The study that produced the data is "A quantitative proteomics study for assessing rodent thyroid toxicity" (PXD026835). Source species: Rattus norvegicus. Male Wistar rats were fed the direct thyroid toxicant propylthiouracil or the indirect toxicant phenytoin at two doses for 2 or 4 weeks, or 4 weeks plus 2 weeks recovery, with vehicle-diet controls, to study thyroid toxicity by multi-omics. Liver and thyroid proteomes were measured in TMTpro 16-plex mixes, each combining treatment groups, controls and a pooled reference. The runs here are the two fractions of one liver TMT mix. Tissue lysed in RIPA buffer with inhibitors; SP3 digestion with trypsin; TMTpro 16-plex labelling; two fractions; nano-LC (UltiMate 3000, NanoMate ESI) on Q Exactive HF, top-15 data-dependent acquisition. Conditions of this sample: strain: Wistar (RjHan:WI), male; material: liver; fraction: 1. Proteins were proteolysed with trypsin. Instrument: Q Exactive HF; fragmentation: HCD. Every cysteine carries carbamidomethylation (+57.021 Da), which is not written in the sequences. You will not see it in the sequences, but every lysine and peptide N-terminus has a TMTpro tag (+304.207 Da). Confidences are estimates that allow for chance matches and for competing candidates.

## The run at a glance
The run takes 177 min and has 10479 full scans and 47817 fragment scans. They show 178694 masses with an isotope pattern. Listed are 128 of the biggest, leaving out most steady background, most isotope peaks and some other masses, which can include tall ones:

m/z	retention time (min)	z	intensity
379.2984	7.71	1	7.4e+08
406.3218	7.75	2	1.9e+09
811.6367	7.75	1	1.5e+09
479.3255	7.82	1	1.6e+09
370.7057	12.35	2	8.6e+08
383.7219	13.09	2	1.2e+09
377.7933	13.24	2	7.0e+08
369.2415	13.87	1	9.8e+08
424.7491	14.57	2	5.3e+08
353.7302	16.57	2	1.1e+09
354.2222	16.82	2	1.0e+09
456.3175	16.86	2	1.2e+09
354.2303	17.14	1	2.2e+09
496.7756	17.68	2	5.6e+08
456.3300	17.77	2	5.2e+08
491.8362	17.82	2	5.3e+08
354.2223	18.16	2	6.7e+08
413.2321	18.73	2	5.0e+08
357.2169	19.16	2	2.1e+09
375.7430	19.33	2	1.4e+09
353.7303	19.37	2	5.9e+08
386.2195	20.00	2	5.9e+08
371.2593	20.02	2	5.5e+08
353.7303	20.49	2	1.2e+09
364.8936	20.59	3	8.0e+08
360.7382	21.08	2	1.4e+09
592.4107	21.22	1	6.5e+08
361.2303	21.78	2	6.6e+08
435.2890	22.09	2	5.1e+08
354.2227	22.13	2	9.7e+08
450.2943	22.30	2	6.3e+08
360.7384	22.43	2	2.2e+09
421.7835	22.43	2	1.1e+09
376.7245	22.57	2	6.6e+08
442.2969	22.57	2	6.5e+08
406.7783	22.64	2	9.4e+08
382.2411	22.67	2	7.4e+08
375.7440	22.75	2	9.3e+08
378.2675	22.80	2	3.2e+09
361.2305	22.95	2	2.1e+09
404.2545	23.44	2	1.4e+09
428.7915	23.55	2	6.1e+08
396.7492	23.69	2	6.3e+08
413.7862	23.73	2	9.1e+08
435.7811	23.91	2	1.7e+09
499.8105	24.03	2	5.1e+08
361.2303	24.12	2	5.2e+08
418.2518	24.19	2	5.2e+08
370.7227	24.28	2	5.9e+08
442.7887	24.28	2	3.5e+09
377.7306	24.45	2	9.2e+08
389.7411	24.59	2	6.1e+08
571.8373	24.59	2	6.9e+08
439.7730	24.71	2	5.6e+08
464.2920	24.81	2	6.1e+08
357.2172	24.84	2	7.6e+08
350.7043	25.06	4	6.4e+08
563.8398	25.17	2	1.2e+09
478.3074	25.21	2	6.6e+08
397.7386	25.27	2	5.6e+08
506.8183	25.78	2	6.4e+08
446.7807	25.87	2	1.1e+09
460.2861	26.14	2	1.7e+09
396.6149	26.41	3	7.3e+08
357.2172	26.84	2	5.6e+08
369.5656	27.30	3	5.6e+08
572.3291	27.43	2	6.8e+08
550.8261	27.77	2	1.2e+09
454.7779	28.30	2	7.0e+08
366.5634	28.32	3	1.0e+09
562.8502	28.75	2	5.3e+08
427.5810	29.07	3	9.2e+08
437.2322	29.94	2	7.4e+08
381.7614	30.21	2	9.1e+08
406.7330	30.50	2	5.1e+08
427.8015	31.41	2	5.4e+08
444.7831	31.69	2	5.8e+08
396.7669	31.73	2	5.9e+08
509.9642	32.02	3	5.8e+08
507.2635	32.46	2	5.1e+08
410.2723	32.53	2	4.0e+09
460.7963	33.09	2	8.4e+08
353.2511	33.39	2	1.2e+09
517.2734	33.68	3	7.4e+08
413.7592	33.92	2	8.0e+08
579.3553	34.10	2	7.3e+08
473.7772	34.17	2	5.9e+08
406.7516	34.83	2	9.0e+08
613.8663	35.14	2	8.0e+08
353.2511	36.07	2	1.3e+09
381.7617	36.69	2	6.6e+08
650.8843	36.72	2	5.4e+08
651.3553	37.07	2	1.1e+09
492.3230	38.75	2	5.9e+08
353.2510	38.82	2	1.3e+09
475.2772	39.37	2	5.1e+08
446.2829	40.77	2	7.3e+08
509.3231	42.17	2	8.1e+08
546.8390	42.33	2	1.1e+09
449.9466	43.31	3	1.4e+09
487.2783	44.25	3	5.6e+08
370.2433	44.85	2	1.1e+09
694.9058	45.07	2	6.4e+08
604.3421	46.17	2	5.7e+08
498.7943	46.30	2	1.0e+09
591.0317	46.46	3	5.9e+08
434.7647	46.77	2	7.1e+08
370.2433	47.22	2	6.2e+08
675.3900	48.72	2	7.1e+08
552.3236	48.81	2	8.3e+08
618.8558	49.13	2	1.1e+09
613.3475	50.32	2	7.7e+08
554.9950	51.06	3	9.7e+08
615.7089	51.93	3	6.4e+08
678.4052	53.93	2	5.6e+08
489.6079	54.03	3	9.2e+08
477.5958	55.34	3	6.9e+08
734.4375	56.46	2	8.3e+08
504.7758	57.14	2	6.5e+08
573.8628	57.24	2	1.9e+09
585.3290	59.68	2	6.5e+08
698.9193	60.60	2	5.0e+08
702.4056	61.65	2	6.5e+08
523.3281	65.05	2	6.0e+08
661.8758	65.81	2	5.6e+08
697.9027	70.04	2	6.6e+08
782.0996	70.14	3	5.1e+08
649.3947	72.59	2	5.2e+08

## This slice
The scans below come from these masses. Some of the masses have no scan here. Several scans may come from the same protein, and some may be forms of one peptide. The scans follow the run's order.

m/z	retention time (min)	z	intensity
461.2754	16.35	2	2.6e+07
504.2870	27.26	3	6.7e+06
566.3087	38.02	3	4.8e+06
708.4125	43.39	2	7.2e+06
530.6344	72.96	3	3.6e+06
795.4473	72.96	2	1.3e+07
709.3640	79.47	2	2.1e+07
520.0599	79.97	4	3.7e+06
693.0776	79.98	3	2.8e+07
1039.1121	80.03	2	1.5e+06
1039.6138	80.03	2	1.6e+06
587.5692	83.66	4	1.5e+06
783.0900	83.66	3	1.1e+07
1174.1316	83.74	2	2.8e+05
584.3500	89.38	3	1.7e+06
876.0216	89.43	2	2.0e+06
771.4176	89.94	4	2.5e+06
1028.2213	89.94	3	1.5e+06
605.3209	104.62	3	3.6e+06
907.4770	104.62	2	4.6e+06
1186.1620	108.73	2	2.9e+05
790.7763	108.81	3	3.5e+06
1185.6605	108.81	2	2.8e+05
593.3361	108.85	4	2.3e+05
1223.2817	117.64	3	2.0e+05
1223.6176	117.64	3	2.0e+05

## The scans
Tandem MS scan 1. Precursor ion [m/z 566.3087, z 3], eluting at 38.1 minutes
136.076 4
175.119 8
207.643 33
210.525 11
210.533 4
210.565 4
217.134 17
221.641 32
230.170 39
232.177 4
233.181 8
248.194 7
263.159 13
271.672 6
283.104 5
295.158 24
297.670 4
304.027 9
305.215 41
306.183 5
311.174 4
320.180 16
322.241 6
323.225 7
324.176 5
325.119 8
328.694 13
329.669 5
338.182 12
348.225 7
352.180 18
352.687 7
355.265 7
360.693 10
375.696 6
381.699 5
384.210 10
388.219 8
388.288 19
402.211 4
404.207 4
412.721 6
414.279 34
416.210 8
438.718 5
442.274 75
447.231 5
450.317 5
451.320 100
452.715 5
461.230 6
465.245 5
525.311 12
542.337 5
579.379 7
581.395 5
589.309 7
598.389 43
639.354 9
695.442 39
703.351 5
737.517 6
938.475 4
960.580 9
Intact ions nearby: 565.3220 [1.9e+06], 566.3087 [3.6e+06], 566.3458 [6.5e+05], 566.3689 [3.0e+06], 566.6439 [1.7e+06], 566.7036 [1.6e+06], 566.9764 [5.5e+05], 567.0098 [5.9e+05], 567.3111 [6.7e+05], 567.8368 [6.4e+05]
Peak labels: 451.320 (y1 +K) | 598.389 (y2 +F) | 695.442 (y3 +P) | 348.225 (y3^2+) | 442.274 (b1 +H) | 221.641 (b1^2+) | 589.309 (b2 +M[Oxidation]) | 295.158 (b2^2+) | 703.351 (b3 +N) | 352.180 (b3^2+) | 416.210 (b4^2+ +Q) | 525.311 (b2-CH4SO) | 639.354 (b3-CH4SO) | 938.475 (b6-CH4SO) | 414.279 (a1) | 305.215 (tag ion)
Peptide: HM[Oxidation]NQGNPFK
Confidence in the match: almost certain, 99%
Source protein: Glycine N-acyltransferase-like protein (Glyatl1, B1H250)

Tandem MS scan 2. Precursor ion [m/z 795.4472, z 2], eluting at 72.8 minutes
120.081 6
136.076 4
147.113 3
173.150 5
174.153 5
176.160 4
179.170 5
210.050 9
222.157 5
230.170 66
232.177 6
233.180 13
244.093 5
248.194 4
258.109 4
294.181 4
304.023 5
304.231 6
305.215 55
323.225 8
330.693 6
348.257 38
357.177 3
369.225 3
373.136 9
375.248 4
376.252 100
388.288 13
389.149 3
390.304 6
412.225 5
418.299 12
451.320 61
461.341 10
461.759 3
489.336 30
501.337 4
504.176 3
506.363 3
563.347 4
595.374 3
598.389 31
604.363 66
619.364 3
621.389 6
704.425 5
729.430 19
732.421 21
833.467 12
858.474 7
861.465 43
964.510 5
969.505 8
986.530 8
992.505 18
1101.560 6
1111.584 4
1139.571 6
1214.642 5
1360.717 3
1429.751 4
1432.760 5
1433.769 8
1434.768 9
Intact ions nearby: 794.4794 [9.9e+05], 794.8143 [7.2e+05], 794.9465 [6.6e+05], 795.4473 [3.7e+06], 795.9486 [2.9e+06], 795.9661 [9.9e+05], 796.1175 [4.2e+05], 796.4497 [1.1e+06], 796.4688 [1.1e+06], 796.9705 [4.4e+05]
Peak labels: 451.320 (y1 +K) | 598.389 (y2 +F) | 729.430 (y3 +M) | 858.474 (y4 +E) | 986.530 (y5 +Q) | 1101.560 (y6 +D) | 1214.642 (y7 +I) | 376.252 (b1 +A) | 489.336 (b2 +I) | 604.363 (b3 +D) | 732.421 (b4 +Q) | 861.465 (b5 +E) | 992.505 (b6 +M) | 1139.571 (b7 +F) | 969.505 (y5-NH3) | 348.257 (a1) | 461.341 (a2) | 704.425 (a4) | 833.467 (a5) | 964.510 (a6) | 1111.584 (a7) | 244.093 (int DQ) | 258.109 (int QE) | 357.177 (int IDQ) | 373.136 (int DQE) | 389.149 (int QEM) | 504.176 (int DQEM) | 120.081 (F immonium) | 305.215 (tag ion)
Peptide: AIDQEMFK
Confidence in the match: almost certain, 99%
Source protein: Glycine N-acyltransferase-like protein (Glyatl1, B1H250)

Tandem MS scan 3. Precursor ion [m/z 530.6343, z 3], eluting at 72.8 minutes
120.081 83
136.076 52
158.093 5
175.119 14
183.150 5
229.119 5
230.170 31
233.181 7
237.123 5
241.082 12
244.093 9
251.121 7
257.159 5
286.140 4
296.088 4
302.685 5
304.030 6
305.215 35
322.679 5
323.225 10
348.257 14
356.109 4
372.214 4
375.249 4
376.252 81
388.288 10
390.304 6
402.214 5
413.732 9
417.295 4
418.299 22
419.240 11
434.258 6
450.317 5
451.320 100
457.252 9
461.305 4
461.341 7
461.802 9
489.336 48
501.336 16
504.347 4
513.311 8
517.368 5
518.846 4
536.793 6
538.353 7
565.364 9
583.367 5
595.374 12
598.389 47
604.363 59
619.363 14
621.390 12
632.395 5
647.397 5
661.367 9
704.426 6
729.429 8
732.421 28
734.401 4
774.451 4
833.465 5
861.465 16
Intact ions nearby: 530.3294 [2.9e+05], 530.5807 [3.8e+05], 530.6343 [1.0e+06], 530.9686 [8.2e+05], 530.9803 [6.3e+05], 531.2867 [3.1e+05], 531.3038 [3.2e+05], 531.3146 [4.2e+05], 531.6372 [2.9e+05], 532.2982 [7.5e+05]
Same neutral mass as scan 2, at another charge and at about the same time. The peaks in common include that scan's b1, b2, b3, b4, b5, y1, y2 and y3.
Peak labels: 451.320 (y1 +K) | 598.389 (y2 +F) | 729.429 (y3 +M) | 376.252 (b1 +A) | 489.336 (b2 +I) | 604.363 (b3 +D) | 732.421 (b4 +Q) | 861.465 (b5 +E) | 348.257 (a1) | 461.341 (a2) | 704.426 (a4) | 833.465 (a5) | 229.119 (int ID) | 244.093 (int DQ) | 120.081 (F immonium) | 305.215 (tag ion)
Peptide: AIDQEMFK
Confidence in the match: almost certain, 99%
Source protein: Glycine N-acyltransferase-like protein (Glyatl1, B1H250)

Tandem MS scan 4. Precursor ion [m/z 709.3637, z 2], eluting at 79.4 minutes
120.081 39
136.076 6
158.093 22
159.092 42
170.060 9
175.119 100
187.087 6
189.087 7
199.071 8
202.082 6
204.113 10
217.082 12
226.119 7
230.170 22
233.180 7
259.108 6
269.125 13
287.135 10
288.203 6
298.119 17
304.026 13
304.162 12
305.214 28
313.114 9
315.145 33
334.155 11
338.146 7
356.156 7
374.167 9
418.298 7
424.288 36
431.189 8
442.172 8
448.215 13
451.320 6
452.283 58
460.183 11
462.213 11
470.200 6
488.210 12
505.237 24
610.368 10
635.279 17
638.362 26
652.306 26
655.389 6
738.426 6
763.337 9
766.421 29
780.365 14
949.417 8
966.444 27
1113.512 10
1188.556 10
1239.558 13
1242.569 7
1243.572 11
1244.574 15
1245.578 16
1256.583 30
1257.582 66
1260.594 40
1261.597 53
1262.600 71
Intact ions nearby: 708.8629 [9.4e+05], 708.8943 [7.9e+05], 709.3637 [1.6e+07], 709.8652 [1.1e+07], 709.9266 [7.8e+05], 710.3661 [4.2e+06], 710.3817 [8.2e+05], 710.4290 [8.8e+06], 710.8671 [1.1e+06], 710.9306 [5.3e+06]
Peak labels: 175.119 (y1 +R) | 304.162 (y2 +E) | 448.215 (y4 +GS) | 505.237 (y5 +G) | 652.306 (y6 +F) | 780.365 (y7 +Q) | 966.444 (y8 +W) | 452.283 (b1 +F) | 638.362 (b2 +W) | 766.421 (b3 +Q) | 158.093 (y1-NH3) | 287.135 (y2-NH3) | 374.167 (y3-NH3) | 431.189 (y4-NH3) | 488.210 (y5-NH3) | 635.279 (y6-NH3) | 763.337 (y7-NH3) | 949.417 (y8-NH3) | 424.288 (a1) | 610.368 (a2) | 738.426 (a3) | 189.087 (int SE-CO) | 199.071 (int SE-H2O) | 202.082 (int GGS) | 217.082 (int SE) | 315.145 (int WQ) | 462.213 (int WQF) | 120.081 (F immonium) | 159.092 (W immonium) | 305.214 (tag ion)
Peptide: FWQFGGSER
Confidence in the match: almost certain, 99%
Source protein: Glycine N-acyltransferase-like protein (Glyatl1, B1H250)

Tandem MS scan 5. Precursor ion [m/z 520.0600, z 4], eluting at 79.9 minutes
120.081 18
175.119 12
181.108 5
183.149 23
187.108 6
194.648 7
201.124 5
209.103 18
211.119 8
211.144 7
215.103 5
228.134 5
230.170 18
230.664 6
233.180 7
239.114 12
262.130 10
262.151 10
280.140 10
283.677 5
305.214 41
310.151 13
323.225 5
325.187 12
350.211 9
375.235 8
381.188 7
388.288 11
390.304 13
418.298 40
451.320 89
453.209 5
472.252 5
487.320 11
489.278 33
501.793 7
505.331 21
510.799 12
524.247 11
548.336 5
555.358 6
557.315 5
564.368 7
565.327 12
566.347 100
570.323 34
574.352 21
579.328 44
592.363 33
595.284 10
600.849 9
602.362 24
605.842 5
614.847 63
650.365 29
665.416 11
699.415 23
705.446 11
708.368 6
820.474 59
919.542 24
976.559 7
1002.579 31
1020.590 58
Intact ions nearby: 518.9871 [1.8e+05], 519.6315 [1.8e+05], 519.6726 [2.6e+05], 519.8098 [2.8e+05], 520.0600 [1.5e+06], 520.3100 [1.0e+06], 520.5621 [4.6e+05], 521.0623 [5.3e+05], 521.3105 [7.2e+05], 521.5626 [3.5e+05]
Peak labels: 451.320 (y1 +K) | 566.347 (y2 +D) | 283.677 (y2^2+) | 665.416 (y3 +V) | 418.298 (b1 +L) | 505.331 (b2 +S) | 592.363 (b3 +S) | 705.446 (b4 +L) | 820.474 (b5 +D) | 919.542 (b6 +V) | 1020.590 (b7 +T) | 579.328 (b8^2+ +H) | 614.847 (b9^2+ +A) | 650.365 (b10^2+ +A) | 548.336 (y2-H2O) | 487.320 (b2-H2O) | 574.352 (b3-H2O) | 1002.579 (b7-H2O) | 570.323 (b8-H2O^2+) | 605.842 (b9-H2O^2+) | 390.304 (a1) | 564.368 (a3) | 181.108 (int HA-CO) | 187.108 (int DV-CO) | 201.124 (int SL) | 209.103 (int HA) | 211.119 (int TH-CO) | 215.103 (int DV) | 239.114 (int TH) | 280.140 (int HAA) | 310.151 (int THA) | 381.188 (int THAA) | 453.209 (int DVTH) | 305.214 (tag ion)
Peptide: LSSLDVTHAALVDK
Confidence in the match: almost certain, 99%
Source protein: Glycine N-acyltransferase-like protein (Glyatl1, B1H250)

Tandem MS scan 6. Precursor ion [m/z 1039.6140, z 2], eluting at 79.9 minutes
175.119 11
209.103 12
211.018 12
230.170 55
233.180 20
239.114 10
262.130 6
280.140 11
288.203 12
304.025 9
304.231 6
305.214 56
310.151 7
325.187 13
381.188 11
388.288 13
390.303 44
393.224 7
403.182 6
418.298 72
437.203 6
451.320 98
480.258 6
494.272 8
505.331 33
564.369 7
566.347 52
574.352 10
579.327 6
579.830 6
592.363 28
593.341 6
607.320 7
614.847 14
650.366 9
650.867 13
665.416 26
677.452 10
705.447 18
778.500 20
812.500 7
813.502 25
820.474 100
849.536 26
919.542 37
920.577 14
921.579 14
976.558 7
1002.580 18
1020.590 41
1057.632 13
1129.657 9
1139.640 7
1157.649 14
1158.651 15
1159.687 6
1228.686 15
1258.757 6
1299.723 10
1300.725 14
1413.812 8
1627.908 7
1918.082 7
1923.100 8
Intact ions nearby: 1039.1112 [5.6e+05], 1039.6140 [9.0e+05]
Peak labels: 451.320 (y1 +K) | 566.347 (y2 +D) | 665.416 (y3 +V) | 778.500 (y4 +L) | 849.536 (y5 +A) | 920.577 (y6 +A) | 1057.632 (y7 +H) | 418.298 (b1 +L) | 505.331 (b2 +S) | 592.363 (b3 +S) | 705.447 (b4 +L) | 820.474 (b5 +D) | 919.542 (b6 +V) | 1020.590 (b7 +T) | 1157.649 (b8 +H) | 579.327 (b8^2+) | 1228.686 (b9 +A) | 614.847 (b9^2+) | 1299.723 (b10 +A) | 650.366 (b10^2+) | 574.352 (b3-H2O) | 1002.580 (b7-H2O) | 1139.640 (b8-H2O) | 390.303 (a1) | 564.369 (a3) | 677.452 (a4) | 1129.657 (a8) | 209.103 (int HA) | 239.114 (int TH) | 280.140 (int HAA) | 310.151 (int THA) | 381.188 (int THAA) | 393.224 (int HAAL) | 403.182 (int SSLD) | 305.214 (tag ion) | 579.830 (b8^2+ 13C) | 650.867 (b10^2+ 13C) | 921.579 (y6 13C) | 1158.651 (b8 13C) | 1300.725 (b10 13C)
Peptide: LSSLDVTHAALVDK as its M+1 isotope
Confidence in the match: almost certain, 99%
Source protein: Glycine N-acyltransferase-like protein (Glyatl1, B1H250)

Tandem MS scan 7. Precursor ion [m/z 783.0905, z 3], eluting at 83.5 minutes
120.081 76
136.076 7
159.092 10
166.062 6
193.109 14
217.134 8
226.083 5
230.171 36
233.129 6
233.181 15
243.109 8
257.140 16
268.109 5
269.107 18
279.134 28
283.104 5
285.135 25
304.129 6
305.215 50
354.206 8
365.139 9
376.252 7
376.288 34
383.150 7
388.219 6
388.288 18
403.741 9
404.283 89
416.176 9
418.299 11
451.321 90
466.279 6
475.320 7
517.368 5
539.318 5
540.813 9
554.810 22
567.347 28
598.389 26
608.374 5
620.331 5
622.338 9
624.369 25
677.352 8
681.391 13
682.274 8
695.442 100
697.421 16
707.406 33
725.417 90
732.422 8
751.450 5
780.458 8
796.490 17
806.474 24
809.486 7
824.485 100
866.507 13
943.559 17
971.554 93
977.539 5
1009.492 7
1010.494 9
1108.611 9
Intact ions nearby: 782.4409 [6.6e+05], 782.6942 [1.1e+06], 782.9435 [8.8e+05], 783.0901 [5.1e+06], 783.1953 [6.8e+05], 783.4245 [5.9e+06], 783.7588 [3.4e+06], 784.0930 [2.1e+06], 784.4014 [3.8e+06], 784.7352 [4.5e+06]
Compared with scan 1, the neutral mass is about 650.35 Da heavier. The peaks in common include that scan's y1, y2 and y3. Shifted by that mass, divided by the ion's charge: that scan's b2^2+ to 620.331 (b8^2+ here), b3^2+ to 677.352 (b9^2+ here).
Peak labels: 451.321 (y1 +K) | 598.389 (y2 +F) | 695.442 (y3 +P) | 809.486 (y4 +N) | 866.507 (y5 +G) | 404.283 (b1 +V) | 567.347 (b2 +Y) | 624.369 (b3 +G) | 725.417 (b4 +T) | 824.485 (b5 +V) | 971.554 (b6 +F) | 1108.611 (b7 +H) | 554.810 (b7^2+) | 620.331 (b8^2+ +M) | 677.352 (b9^2+ +N) | 977.539 (y6-NH3) | 707.406 (b4-H2O) | 806.474 (b5-H2O) | 376.288 (a1) | 697.421 (a4) | 796.490 (a5) | 943.559 (a6) | 243.109 (int NQ) | 257.140 (int FH-CO) | 269.107 (int HM) | 285.135 (int FH) | 383.150 (int HMN) | 416.176 (int FHM) | 120.081 (F immonium) | 136.076 (Y immonium) | 305.215 (tag ion)
Peptide: VYGTVFHMNQGNPFK
Confidence in the match: almost certain, 99%
Source protein: Glycine N-acyltransferase-like protein (Glyatl1, B1H250)

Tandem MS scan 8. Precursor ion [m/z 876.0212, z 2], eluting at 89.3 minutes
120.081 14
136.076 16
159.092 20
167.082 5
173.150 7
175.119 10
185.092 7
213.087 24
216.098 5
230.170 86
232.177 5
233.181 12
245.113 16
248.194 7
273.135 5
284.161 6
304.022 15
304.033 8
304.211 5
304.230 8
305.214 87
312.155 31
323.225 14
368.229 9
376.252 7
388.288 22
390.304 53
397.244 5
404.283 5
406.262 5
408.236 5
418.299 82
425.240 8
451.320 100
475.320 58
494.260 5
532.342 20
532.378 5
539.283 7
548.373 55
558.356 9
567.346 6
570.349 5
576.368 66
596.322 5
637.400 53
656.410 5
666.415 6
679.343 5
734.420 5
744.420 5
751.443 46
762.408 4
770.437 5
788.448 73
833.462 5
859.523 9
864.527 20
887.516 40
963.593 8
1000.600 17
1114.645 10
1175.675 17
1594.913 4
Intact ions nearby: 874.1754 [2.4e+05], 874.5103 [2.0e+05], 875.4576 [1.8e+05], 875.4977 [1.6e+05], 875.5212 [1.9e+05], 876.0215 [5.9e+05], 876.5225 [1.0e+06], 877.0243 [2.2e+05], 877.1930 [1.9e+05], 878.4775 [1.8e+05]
Peak labels: 451.320 (y1 +K) | 637.400 (y2 +W) | 751.443 (y3 +N) | 864.527 (y4 +I) | 963.593 (y5 +V) | 1175.675 (y7 +PD) | 418.299 (b1 +L) | 475.320 (b2 +G) | 576.368 (b3 +T) | 788.448 (b5 +PD) | 887.516 (b6 +V) | 1000.600 (b7 +I) | 1114.645 (b8 +N) | 734.420 (y3-NH3) | 558.356 (b3-H2O) | 770.437 (b5-H2O) | 390.304 (a1) | 548.373 (a3) | 859.523 (a6) | 185.092 (int PD-CO) | 213.087 (int PD) | 312.155 (int PDV) | 425.240 (int PDVI) | 539.283 (int PDVIN) | 159.092 (W immonium) | 305.214 (tag ion)
Peptide: LGTPDVINWK
Confidence in the match: almost certain, 99%
Source protein: Glycine N-acyltransferase-like protein (Glyatl1, B1H250)

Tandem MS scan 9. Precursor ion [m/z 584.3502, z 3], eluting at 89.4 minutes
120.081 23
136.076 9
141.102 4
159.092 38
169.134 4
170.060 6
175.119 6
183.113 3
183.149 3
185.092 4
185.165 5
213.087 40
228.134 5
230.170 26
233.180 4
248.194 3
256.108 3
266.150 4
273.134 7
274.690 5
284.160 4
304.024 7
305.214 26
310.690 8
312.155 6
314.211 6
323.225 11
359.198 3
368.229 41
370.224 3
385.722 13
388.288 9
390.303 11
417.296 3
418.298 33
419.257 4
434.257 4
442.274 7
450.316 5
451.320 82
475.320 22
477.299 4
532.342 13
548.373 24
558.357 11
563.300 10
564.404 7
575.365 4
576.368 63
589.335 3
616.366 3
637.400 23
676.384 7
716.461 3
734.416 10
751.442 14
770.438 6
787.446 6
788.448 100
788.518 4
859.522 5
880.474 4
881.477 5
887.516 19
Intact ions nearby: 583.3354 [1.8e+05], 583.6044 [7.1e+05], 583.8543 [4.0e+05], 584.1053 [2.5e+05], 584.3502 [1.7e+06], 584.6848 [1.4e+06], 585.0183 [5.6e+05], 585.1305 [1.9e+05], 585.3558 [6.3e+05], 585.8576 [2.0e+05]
The same neutral mass as scan 8, at another charge and at about the same time. The peaks in common include that scan's b1, b2, b3, b5, b6, y1, y2 and y3.
Peak labels: 451.320 (y1 +K) | 637.400 (y2 +W) | 751.442 (y3 +N) | 418.298 (b1 +L) | 475.320 (b2 +G) | 576.368 (b3 +T) | 788.448 (b5 +PD) | 887.516 (b6 +V) | 310.690 (y2-NH3^2+) | 734.416 (y3-NH3) | 558.357 (b3-H2O) | 770.438 (b5-H2O) | 390.303 (a1) | 548.373 (a3) | 859.522 (a6) | 185.092 (int PD-CO) | 213.087 (int PD) | 228.134 (int IN) | 312.155 (int PDV) | 159.092 (W immonium) | 305.214 (tag ion)
Peptide: LGTPDVINWK
Confidence in the match: almost certain, 99%
Source protein: Glycine N-acyltransferase-like protein (Glyatl1, B1H250)

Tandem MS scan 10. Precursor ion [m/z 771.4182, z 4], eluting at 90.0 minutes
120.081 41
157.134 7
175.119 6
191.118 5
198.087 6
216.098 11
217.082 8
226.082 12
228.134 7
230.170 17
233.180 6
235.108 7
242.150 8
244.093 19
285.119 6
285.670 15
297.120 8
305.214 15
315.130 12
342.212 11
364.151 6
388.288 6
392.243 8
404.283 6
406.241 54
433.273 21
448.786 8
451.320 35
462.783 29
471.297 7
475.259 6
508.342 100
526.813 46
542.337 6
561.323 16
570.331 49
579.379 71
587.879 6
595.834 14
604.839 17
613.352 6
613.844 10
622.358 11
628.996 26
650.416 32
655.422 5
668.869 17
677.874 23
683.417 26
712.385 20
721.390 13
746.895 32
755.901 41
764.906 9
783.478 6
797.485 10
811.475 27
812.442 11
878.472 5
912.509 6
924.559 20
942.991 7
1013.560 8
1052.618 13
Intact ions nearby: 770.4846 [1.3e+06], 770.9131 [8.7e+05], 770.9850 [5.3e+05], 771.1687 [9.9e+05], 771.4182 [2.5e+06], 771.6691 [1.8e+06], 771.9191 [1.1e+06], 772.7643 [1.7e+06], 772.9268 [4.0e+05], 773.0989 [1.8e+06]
Peak labels: 451.320 (y1 +K) | 508.342 (y2 +G) | 579.379 (y3 +A) | 650.416 (y4 +A) | 797.485 (y5 +F) | 912.509 (y6 +D) | 1013.560 (y7 +T) | 433.273 (b1 +Q) | 570.331 (b2 +H) | 285.670 (b2^2+) | 683.417 (b3 +L) | 342.212 (b3^2+) | 811.475 (b4 +Q) | 406.241 (b4^2+) | 924.559 (b5 +I) | 462.783 (b5^2+) | 1052.618 (b6 +Q) | 526.813 (b6^2+) | 613.844 (b8^2+ +SS) | 677.874 (b9^2+ +Q) | 721.390 (b10^2+ +S) | 764.906 (b11^2+ +S) | 878.472 (b13^2+ +LN) | 942.991 (b14^2+ +E) | 561.323 (b7-H2O^2+) | 604.839 (b8-H2O^2+) | 668.869 (b9-H2O^2+) | 712.385 (b10-H2O^2+) | 755.901 (b11-H2O^2+) | 812.442 (b12-H2O^2+) | 542.337 (a2) | 655.422 (a3) | 783.478 (a4) | 198.087 (int QS-H2O) | 216.098 (int QS) | 217.082 (int TD) | 226.082 (int NE-H2O) | 228.134 (int LN) | 242.150 (int LQ) | 244.093 (int NE) | 297.120 (int NEA-H2O) | 315.130 (int NEA) | 364.151 (int TDF) | 120.081 (F immonium) | 305.214 (tag ion)
Peptide: QHLQIQSSQSSLNEAITDFAAGK as its M+1 isotope
Confidence in the match: almost certain, 99%
Source protein: Glycine N-acyltransferase-like protein (Glyatl1, B1H250)

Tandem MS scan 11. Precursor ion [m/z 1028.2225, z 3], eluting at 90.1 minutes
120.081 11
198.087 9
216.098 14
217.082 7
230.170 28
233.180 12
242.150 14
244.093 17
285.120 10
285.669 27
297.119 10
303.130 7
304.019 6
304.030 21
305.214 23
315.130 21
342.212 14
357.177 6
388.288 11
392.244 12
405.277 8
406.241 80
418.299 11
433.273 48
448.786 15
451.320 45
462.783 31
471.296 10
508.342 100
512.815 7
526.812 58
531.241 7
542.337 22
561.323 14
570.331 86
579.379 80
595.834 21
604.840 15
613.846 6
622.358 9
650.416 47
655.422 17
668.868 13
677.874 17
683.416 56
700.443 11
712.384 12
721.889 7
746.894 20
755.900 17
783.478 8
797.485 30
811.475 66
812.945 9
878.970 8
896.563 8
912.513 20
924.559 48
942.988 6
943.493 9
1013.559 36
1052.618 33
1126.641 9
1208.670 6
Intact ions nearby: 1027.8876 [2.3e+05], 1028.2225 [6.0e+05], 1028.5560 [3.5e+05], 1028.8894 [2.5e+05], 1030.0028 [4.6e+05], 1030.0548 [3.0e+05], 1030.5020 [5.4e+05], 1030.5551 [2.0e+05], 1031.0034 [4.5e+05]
Peak labels: 451.320 (y1 +K) | 508.342 (y2 +G) | 579.379 (y3 +A) | 650.416 (y4 +A) | 797.485 (y5 +F) | 912.513 (y6 +D) | 1013.559 (y7 +T) | 1126.641 (y8 +I) | 433.273 (b1 +Q) | 570.331 (b2 +H) | 285.669 (b2^2+) | 683.416 (b3 +L) | 342.212 (b3^2+) | 811.475 (b4 +Q) | 406.241 (b4^2+) | 924.559 (b5 +I) | 462.783 (b5^2+) | 1052.618 (b6 +Q) | 526.812 (b6^2+) | 613.846 (b8^2+ +SS) | 677.874 (b9^2+ +Q) | 942.988 (b14^2+) | 561.323 (b7-H2O^2+) | 1208.670 (b8-H2O) | 604.840 (b8-H2O^2+) | 668.868 (b9-H2O^2+) | 712.384 (b10-H2O^2+) | 755.900 (b11-H2O^2+) | 405.277 (a1) | 542.337 (a2) | 655.422 (a3) | 783.478 (a4) | 896.563 (a5) | 198.087 (int QS-H2O) | 216.098 (int QS) | 217.082 (int TD) | 242.150 (int LQ) | 244.093 (int NE) | 285.120 (int QSS-H2O) | 297.119 (int NEA-H2O) | 303.130 (int QSS) | 315.130 (int NEA) | 357.177 (int LNE) | 120.081 (F immonium) | 305.214 (tag ion) | 943.493 (b14^2+ 13C)
Peptide: QHLQIQSSQSSLNEAITDFAAGK as its M+1 isotope
Confidence in the match: almost certain, 98%
Source protein: Glycine N-acyltransferase-like protein (Glyatl1, B1H250)

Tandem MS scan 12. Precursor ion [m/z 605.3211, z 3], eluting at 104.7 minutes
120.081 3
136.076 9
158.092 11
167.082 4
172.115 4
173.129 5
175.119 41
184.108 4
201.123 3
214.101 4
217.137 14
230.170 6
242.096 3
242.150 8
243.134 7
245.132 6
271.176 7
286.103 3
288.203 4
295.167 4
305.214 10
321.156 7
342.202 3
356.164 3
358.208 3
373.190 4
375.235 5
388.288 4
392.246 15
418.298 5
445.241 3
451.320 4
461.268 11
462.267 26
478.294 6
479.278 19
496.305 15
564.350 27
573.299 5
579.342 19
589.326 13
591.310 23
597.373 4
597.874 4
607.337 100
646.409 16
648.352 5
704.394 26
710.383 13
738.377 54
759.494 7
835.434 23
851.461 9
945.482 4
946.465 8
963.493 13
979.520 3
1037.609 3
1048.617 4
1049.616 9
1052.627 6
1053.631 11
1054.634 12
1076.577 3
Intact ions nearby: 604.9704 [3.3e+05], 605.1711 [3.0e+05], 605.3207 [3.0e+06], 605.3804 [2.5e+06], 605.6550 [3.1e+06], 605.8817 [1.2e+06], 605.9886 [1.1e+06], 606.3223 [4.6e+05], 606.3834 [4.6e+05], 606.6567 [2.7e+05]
Peak labels: 175.119 (y1 +R) | 288.203 (y2 +L) | 375.235 (y3 +S) | 462.267 (y4 +S) | 591.310 (y5 +E) | 704.394 (y6 +L) | 835.434 (y7 +M) | 963.493 (y8 +Q) | 1076.577 (y9 +L) | 392.246 (b1 +S) | 479.278 (b2 +S) | 607.337 (b3 +Q) | 738.377 (b4 +M) | 851.461 (b5 +L) | 979.520 (b6 +Q) | 158.092 (y1-NH3) | 271.176 (y2-NH3) | 358.208 (y3-NH3) | 445.241 (y4-NH3) | 573.299 (y5-H2O) | 945.482 (y8-H2O) | 946.465 (y8-NH3) | 461.268 (b2-H2O) | 589.326 (b3-H2O) | 579.342 (a3) | 710.383 (a4) | 173.129 (int SL-CO) | 201.123 (int SL) | 217.137 (int ML-CO) | 242.150 (int LQ) | 243.134 (int LE) | 245.132 (int ML) | 373.190 (int QML) | 305.214 (tag ion)
Peptide: SSQMLQMLESSLR
Confidence in the match: almost certain, 99%
Source protein: Glycine N-acyltransferase-like protein (Glyatl1, B1H250)

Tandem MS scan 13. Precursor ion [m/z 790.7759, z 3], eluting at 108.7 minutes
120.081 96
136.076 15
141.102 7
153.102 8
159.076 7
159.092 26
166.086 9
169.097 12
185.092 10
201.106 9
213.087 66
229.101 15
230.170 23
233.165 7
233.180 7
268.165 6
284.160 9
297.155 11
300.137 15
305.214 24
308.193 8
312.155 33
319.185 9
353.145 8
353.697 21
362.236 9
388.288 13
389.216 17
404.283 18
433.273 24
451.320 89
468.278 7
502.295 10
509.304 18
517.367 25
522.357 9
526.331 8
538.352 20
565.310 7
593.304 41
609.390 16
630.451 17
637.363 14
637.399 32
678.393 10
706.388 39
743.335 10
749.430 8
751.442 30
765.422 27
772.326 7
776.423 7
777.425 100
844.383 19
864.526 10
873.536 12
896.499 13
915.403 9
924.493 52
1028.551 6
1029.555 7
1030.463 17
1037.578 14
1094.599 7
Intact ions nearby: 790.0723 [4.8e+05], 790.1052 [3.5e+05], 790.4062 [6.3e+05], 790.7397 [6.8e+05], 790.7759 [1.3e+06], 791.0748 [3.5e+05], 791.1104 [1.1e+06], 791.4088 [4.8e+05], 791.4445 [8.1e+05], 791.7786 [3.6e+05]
Relative to scan 9, this peptide measures about 619.28 Da heavier. Recurring here: scan 9's y1, y2 and y3. Moved by the same mass: that scan's b1 to 1037.578 (b6 here), b2 to 1094.599 (b7 here).
Peak labels: 451.320 (y1 +K) | 637.399 (y2 +W) | 751.442 (y3 +N) | 864.526 (y4 +I) | 433.273 (b1 +Q) | 593.304 (b2 +C) | 706.388 (b3 +L) | 777.425 (b4 +A) | 924.493 (b5 +F) | 1037.578 (b6 +L) | 1094.599 (b7 +G) | 565.310 (a2) | 678.393 (a3) | 749.430 (a4) | 896.499 (a5) | 159.076 (int GT) | 185.092 (int PD-CO) | 213.087 (int PD) | 312.155 (int PDV) | 389.216 (int AFLG) | 120.081 (F immonium) | 159.092 (W immonium) | 305.214 (tag ion)
Peptide: QCLAFLGTPDVINWK
Confidence in the match: almost certain, 99%
Source protein: Glycine N-acyltransferase-like protein (Glyatl1, B1H250)

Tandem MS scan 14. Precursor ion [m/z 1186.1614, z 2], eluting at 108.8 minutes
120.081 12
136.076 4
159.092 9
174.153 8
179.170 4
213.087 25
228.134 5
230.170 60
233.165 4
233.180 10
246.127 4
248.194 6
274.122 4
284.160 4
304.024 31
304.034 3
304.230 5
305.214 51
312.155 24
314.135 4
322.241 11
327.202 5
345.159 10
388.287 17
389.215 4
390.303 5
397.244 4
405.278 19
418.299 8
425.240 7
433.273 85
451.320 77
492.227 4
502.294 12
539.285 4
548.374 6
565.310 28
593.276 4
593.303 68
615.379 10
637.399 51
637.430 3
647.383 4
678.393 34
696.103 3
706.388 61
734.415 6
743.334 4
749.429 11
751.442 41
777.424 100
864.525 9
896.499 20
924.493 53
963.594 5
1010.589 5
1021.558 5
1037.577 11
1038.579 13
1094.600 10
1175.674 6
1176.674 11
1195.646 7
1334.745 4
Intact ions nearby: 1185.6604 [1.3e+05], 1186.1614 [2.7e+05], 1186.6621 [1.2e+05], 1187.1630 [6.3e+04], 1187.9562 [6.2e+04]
Peak labels: 451.320 (y1 +K) | 637.399 (y2 +W) | 751.442 (y3 +N) | 864.525 (y4 +I) | 963.594 (y5 +V) | 1175.674 (y7 +PD) | 433.273 (b1 +Q) | 593.303 (b2 +C) | 706.388 (b3 +L) | 777.424 (b4 +A) | 924.493 (b5 +F) | 1037.577 (b6 +L) | 1094.600 (b7 +G) | 1195.646 (b8 +T) | 734.415 (y3-NH3) | 405.278 (a1) | 565.310 (a2) | 678.393 (a3) | 749.429 (a4) | 896.499 (a5) | 213.087 (int PD) | 228.134 (int IN) | 246.127 (int CL-CO) | 274.122 (int CL) | 312.155 (int PDV) | 314.135 (int TPD) | 327.202 (int VIN) | 345.159 (int CLA) | 389.215 (int AFLG) | 425.240 (int PDVI) | 492.227 (int CLAF) | 539.285 (int PDVIN) | 120.081 (F immonium) | 159.092 (W immonium) | 305.214 (tag ion) | 1038.579 (b6 13C) | 1176.674 (y7 13C)
Peptide: QCLAFLGTPDVINWK as its M+1 isotope
Confidence in the match: almost certain, 99%
Source protein: Glycine N-acyltransferase-like protein (Glyatl1, B1H250)

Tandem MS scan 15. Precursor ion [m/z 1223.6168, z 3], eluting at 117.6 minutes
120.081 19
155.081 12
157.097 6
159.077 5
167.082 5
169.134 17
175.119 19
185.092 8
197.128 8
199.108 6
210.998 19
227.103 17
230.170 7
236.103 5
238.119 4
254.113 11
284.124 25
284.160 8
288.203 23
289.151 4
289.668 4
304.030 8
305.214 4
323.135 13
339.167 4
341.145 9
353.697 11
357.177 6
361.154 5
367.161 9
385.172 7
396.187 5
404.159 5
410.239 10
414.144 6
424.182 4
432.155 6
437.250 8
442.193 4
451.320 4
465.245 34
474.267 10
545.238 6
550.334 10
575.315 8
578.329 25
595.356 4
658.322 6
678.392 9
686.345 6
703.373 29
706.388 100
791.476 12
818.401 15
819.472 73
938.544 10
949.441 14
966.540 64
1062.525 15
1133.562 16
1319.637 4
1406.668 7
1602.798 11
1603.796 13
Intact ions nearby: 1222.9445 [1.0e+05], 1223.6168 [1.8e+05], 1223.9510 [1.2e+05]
Peak labels: 175.119 (y1 +R) | 288.203 (y2 +I) | 474.267 (y4 +GE) | 575.315 (y5 +T) | 703.373 (y6 +Q) | 818.401 (y7 +D) | 949.441 (y8 +M) | 1062.525 (y9 +L) | 1133.562 (y10 +A) | 1319.637 (y11 +W) | 1406.668 (y12 +S) | 1602.798 (y14 +PV) | 465.245 (b1 +C) | 578.329 (b2 +I) | 706.388 (b3 +Q) | 819.472 (b4 +I) | 966.540 (b5 +F) | 686.345 (y6-NH3) | 437.250 (a1) | 550.334 (a2) | 678.392 (a3) | 791.476 (a4) | 938.544 (a5) | 155.081 (int GP) | 157.097 (int PS-CO) | 159.077 (int GT) | 167.082 (int PS-H2O) | 169.134 (int PV-CO) | 185.092 (int PS) | 197.128 (int PV) | 199.108 (int TP) | 227.103 (int PE) | 284.124 (int GPE) | 284.160 (int PVS) | 341.145 (int GPEG) | 361.154 (int SCL) | 385.172 (int PEGT) | 432.155 (int PSSC) | 545.238 (int PSSCL) | 658.322 (int PSSCLL) | 120.081 (F immonium) | 305.214 (tag ion) | 1603.796 (y14 13C)
Peptide: CIQIFPSSCLLGPEGTPVSWALMDQTGEIR as its M+2 isotope
Confidence in the match: almost certain, 99%
Source protein: Glycine N-acyltransferase-like protein (Glyatl1, B1H250)

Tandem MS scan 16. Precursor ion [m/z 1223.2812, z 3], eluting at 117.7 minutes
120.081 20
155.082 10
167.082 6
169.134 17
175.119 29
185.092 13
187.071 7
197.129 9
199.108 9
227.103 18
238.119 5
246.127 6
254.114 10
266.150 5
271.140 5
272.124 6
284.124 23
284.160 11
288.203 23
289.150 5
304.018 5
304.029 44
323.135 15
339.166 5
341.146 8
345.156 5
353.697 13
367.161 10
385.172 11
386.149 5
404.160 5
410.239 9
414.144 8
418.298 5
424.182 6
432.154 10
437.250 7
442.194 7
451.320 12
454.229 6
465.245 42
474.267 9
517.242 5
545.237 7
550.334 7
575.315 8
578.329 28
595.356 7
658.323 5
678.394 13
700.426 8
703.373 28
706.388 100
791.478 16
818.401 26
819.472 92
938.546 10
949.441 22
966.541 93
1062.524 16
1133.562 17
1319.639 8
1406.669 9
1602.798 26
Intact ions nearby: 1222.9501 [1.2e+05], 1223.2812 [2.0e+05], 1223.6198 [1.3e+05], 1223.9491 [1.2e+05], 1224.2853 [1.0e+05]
Peak labels: 175.119 (y1 +R) | 288.203 (y2 +I) | 474.267 (y4 +GE) | 575.315 (y5 +T) | 703.373 (y6 +Q) | 818.401 (y7 +D) | 949.441 (y8 +M) | 1062.524 (y9 +L) | 1133.562 (y10 +A) | 1319.639 (y11 +W) | 1406.669 (y12 +S) | 1602.798 (y14 +PV) | 465.245 (b1 +C) | 578.329 (b2 +I) | 706.388 (b3 +Q) | 819.472 (b4 +I) | 966.541 (b5 +F) | 437.250 (a1) | 550.334 (a2) | 678.394 (a3) | 791.478 (a4) | 938.546 (a5) | 155.082 (int GP) | 167.082 (int PS-H2O) | 169.134 (int PV-CO) | 185.092 (int PS) | 187.071 (int EG) | 197.129 (int PV) | 199.108 (int TP) | 227.103 (int PE) | 254.114 (int PSS-H2O) | 266.150 (int PVS-H2O) | 272.124 (int PSS) | 284.124 (int GPE) | 284.160 (int PVS) | 341.146 (int GPEG) | 345.156 (int SWA) | 385.172 (int PEGT) | 432.154 (int PSSC) | 545.237 (int PSSCL) | 658.323 (int PSSCLL) | 120.081 (F immonium)
Peptide: CIQIFPSSCLLGPEGTPVSWALMDQTGEIR as its M+1 isotope
Confidence in the match: almost certain, 99%
Source protein: Glycine N-acyltransferase-like protein (Glyatl1, B1H250)

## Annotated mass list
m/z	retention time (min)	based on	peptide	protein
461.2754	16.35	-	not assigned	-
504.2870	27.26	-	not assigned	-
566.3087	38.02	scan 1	HM[Oxidation]NQGNPFK	Glyatl1
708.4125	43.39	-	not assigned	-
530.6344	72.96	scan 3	AIDQEMFK	Glyatl1
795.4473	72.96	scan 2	AIDQEMFK	Glyatl1
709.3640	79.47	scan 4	FWQFGGSER	Glyatl1
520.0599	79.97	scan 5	LSSLDVTHAALVDK	Glyatl1
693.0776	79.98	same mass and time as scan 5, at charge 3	LSSLDVTHAALVDK	Glyatl1
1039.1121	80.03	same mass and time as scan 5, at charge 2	LSSLDVTHAALVDK	Glyatl1
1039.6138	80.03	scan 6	LSSLDVTHAALVDK as its M+1 isotope	Glyatl1
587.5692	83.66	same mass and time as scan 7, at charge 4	VYGTVFHMNQGNPFK	Glyatl1
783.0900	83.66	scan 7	VYGTVFHMNQGNPFK	Glyatl1
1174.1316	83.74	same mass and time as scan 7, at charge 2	VYGTVFHMNQGNPFK	Glyatl1
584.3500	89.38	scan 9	LGTPDVINWK	Glyatl1
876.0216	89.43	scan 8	LGTPDVINWK	Glyatl1
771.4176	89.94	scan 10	QHLQIQSSQSSLNEAITDFAAGK as its M+1 isotope	Glyatl1
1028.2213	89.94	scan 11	QHLQIQSSQSSLNEAITDFAAGK as its M+1 isotope	Glyatl1
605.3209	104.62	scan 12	SSQMLQMLESSLR	Glyatl1
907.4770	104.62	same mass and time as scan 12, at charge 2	SSQMLQMLESSLR	Glyatl1
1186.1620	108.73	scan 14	QCLAFLGTPDVINWK as its M+1 isotope	Glyatl1
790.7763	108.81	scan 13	QCLAFLGTPDVINWK	Glyatl1
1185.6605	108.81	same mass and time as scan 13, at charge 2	QCLAFLGTPDVINWK	Glyatl1
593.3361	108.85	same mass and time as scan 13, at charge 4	QCLAFLGTPDVINWK	Glyatl1
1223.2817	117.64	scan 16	CIQIFPSSCLLGPEGTPVSWALMDQTGEIR as its M+1 isotope	Glyatl1
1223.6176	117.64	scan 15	CIQIFPSSCLLGPEGTPVSWALMDQTGEIR as its M+2 isotope	Glyatl1

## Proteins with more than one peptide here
- Scans 1, 2, 3, 4, 5, 6, 7, 8, 9, 10, 11, 12, 13, 14, 15 and 16: 10 peptides of Glycine N-acyltransferase-like protein (Glyatl1, B1H250). These scans cover residues 6-18, 27-41, 84-121, 162-192 and 200-229 of its 296 residues.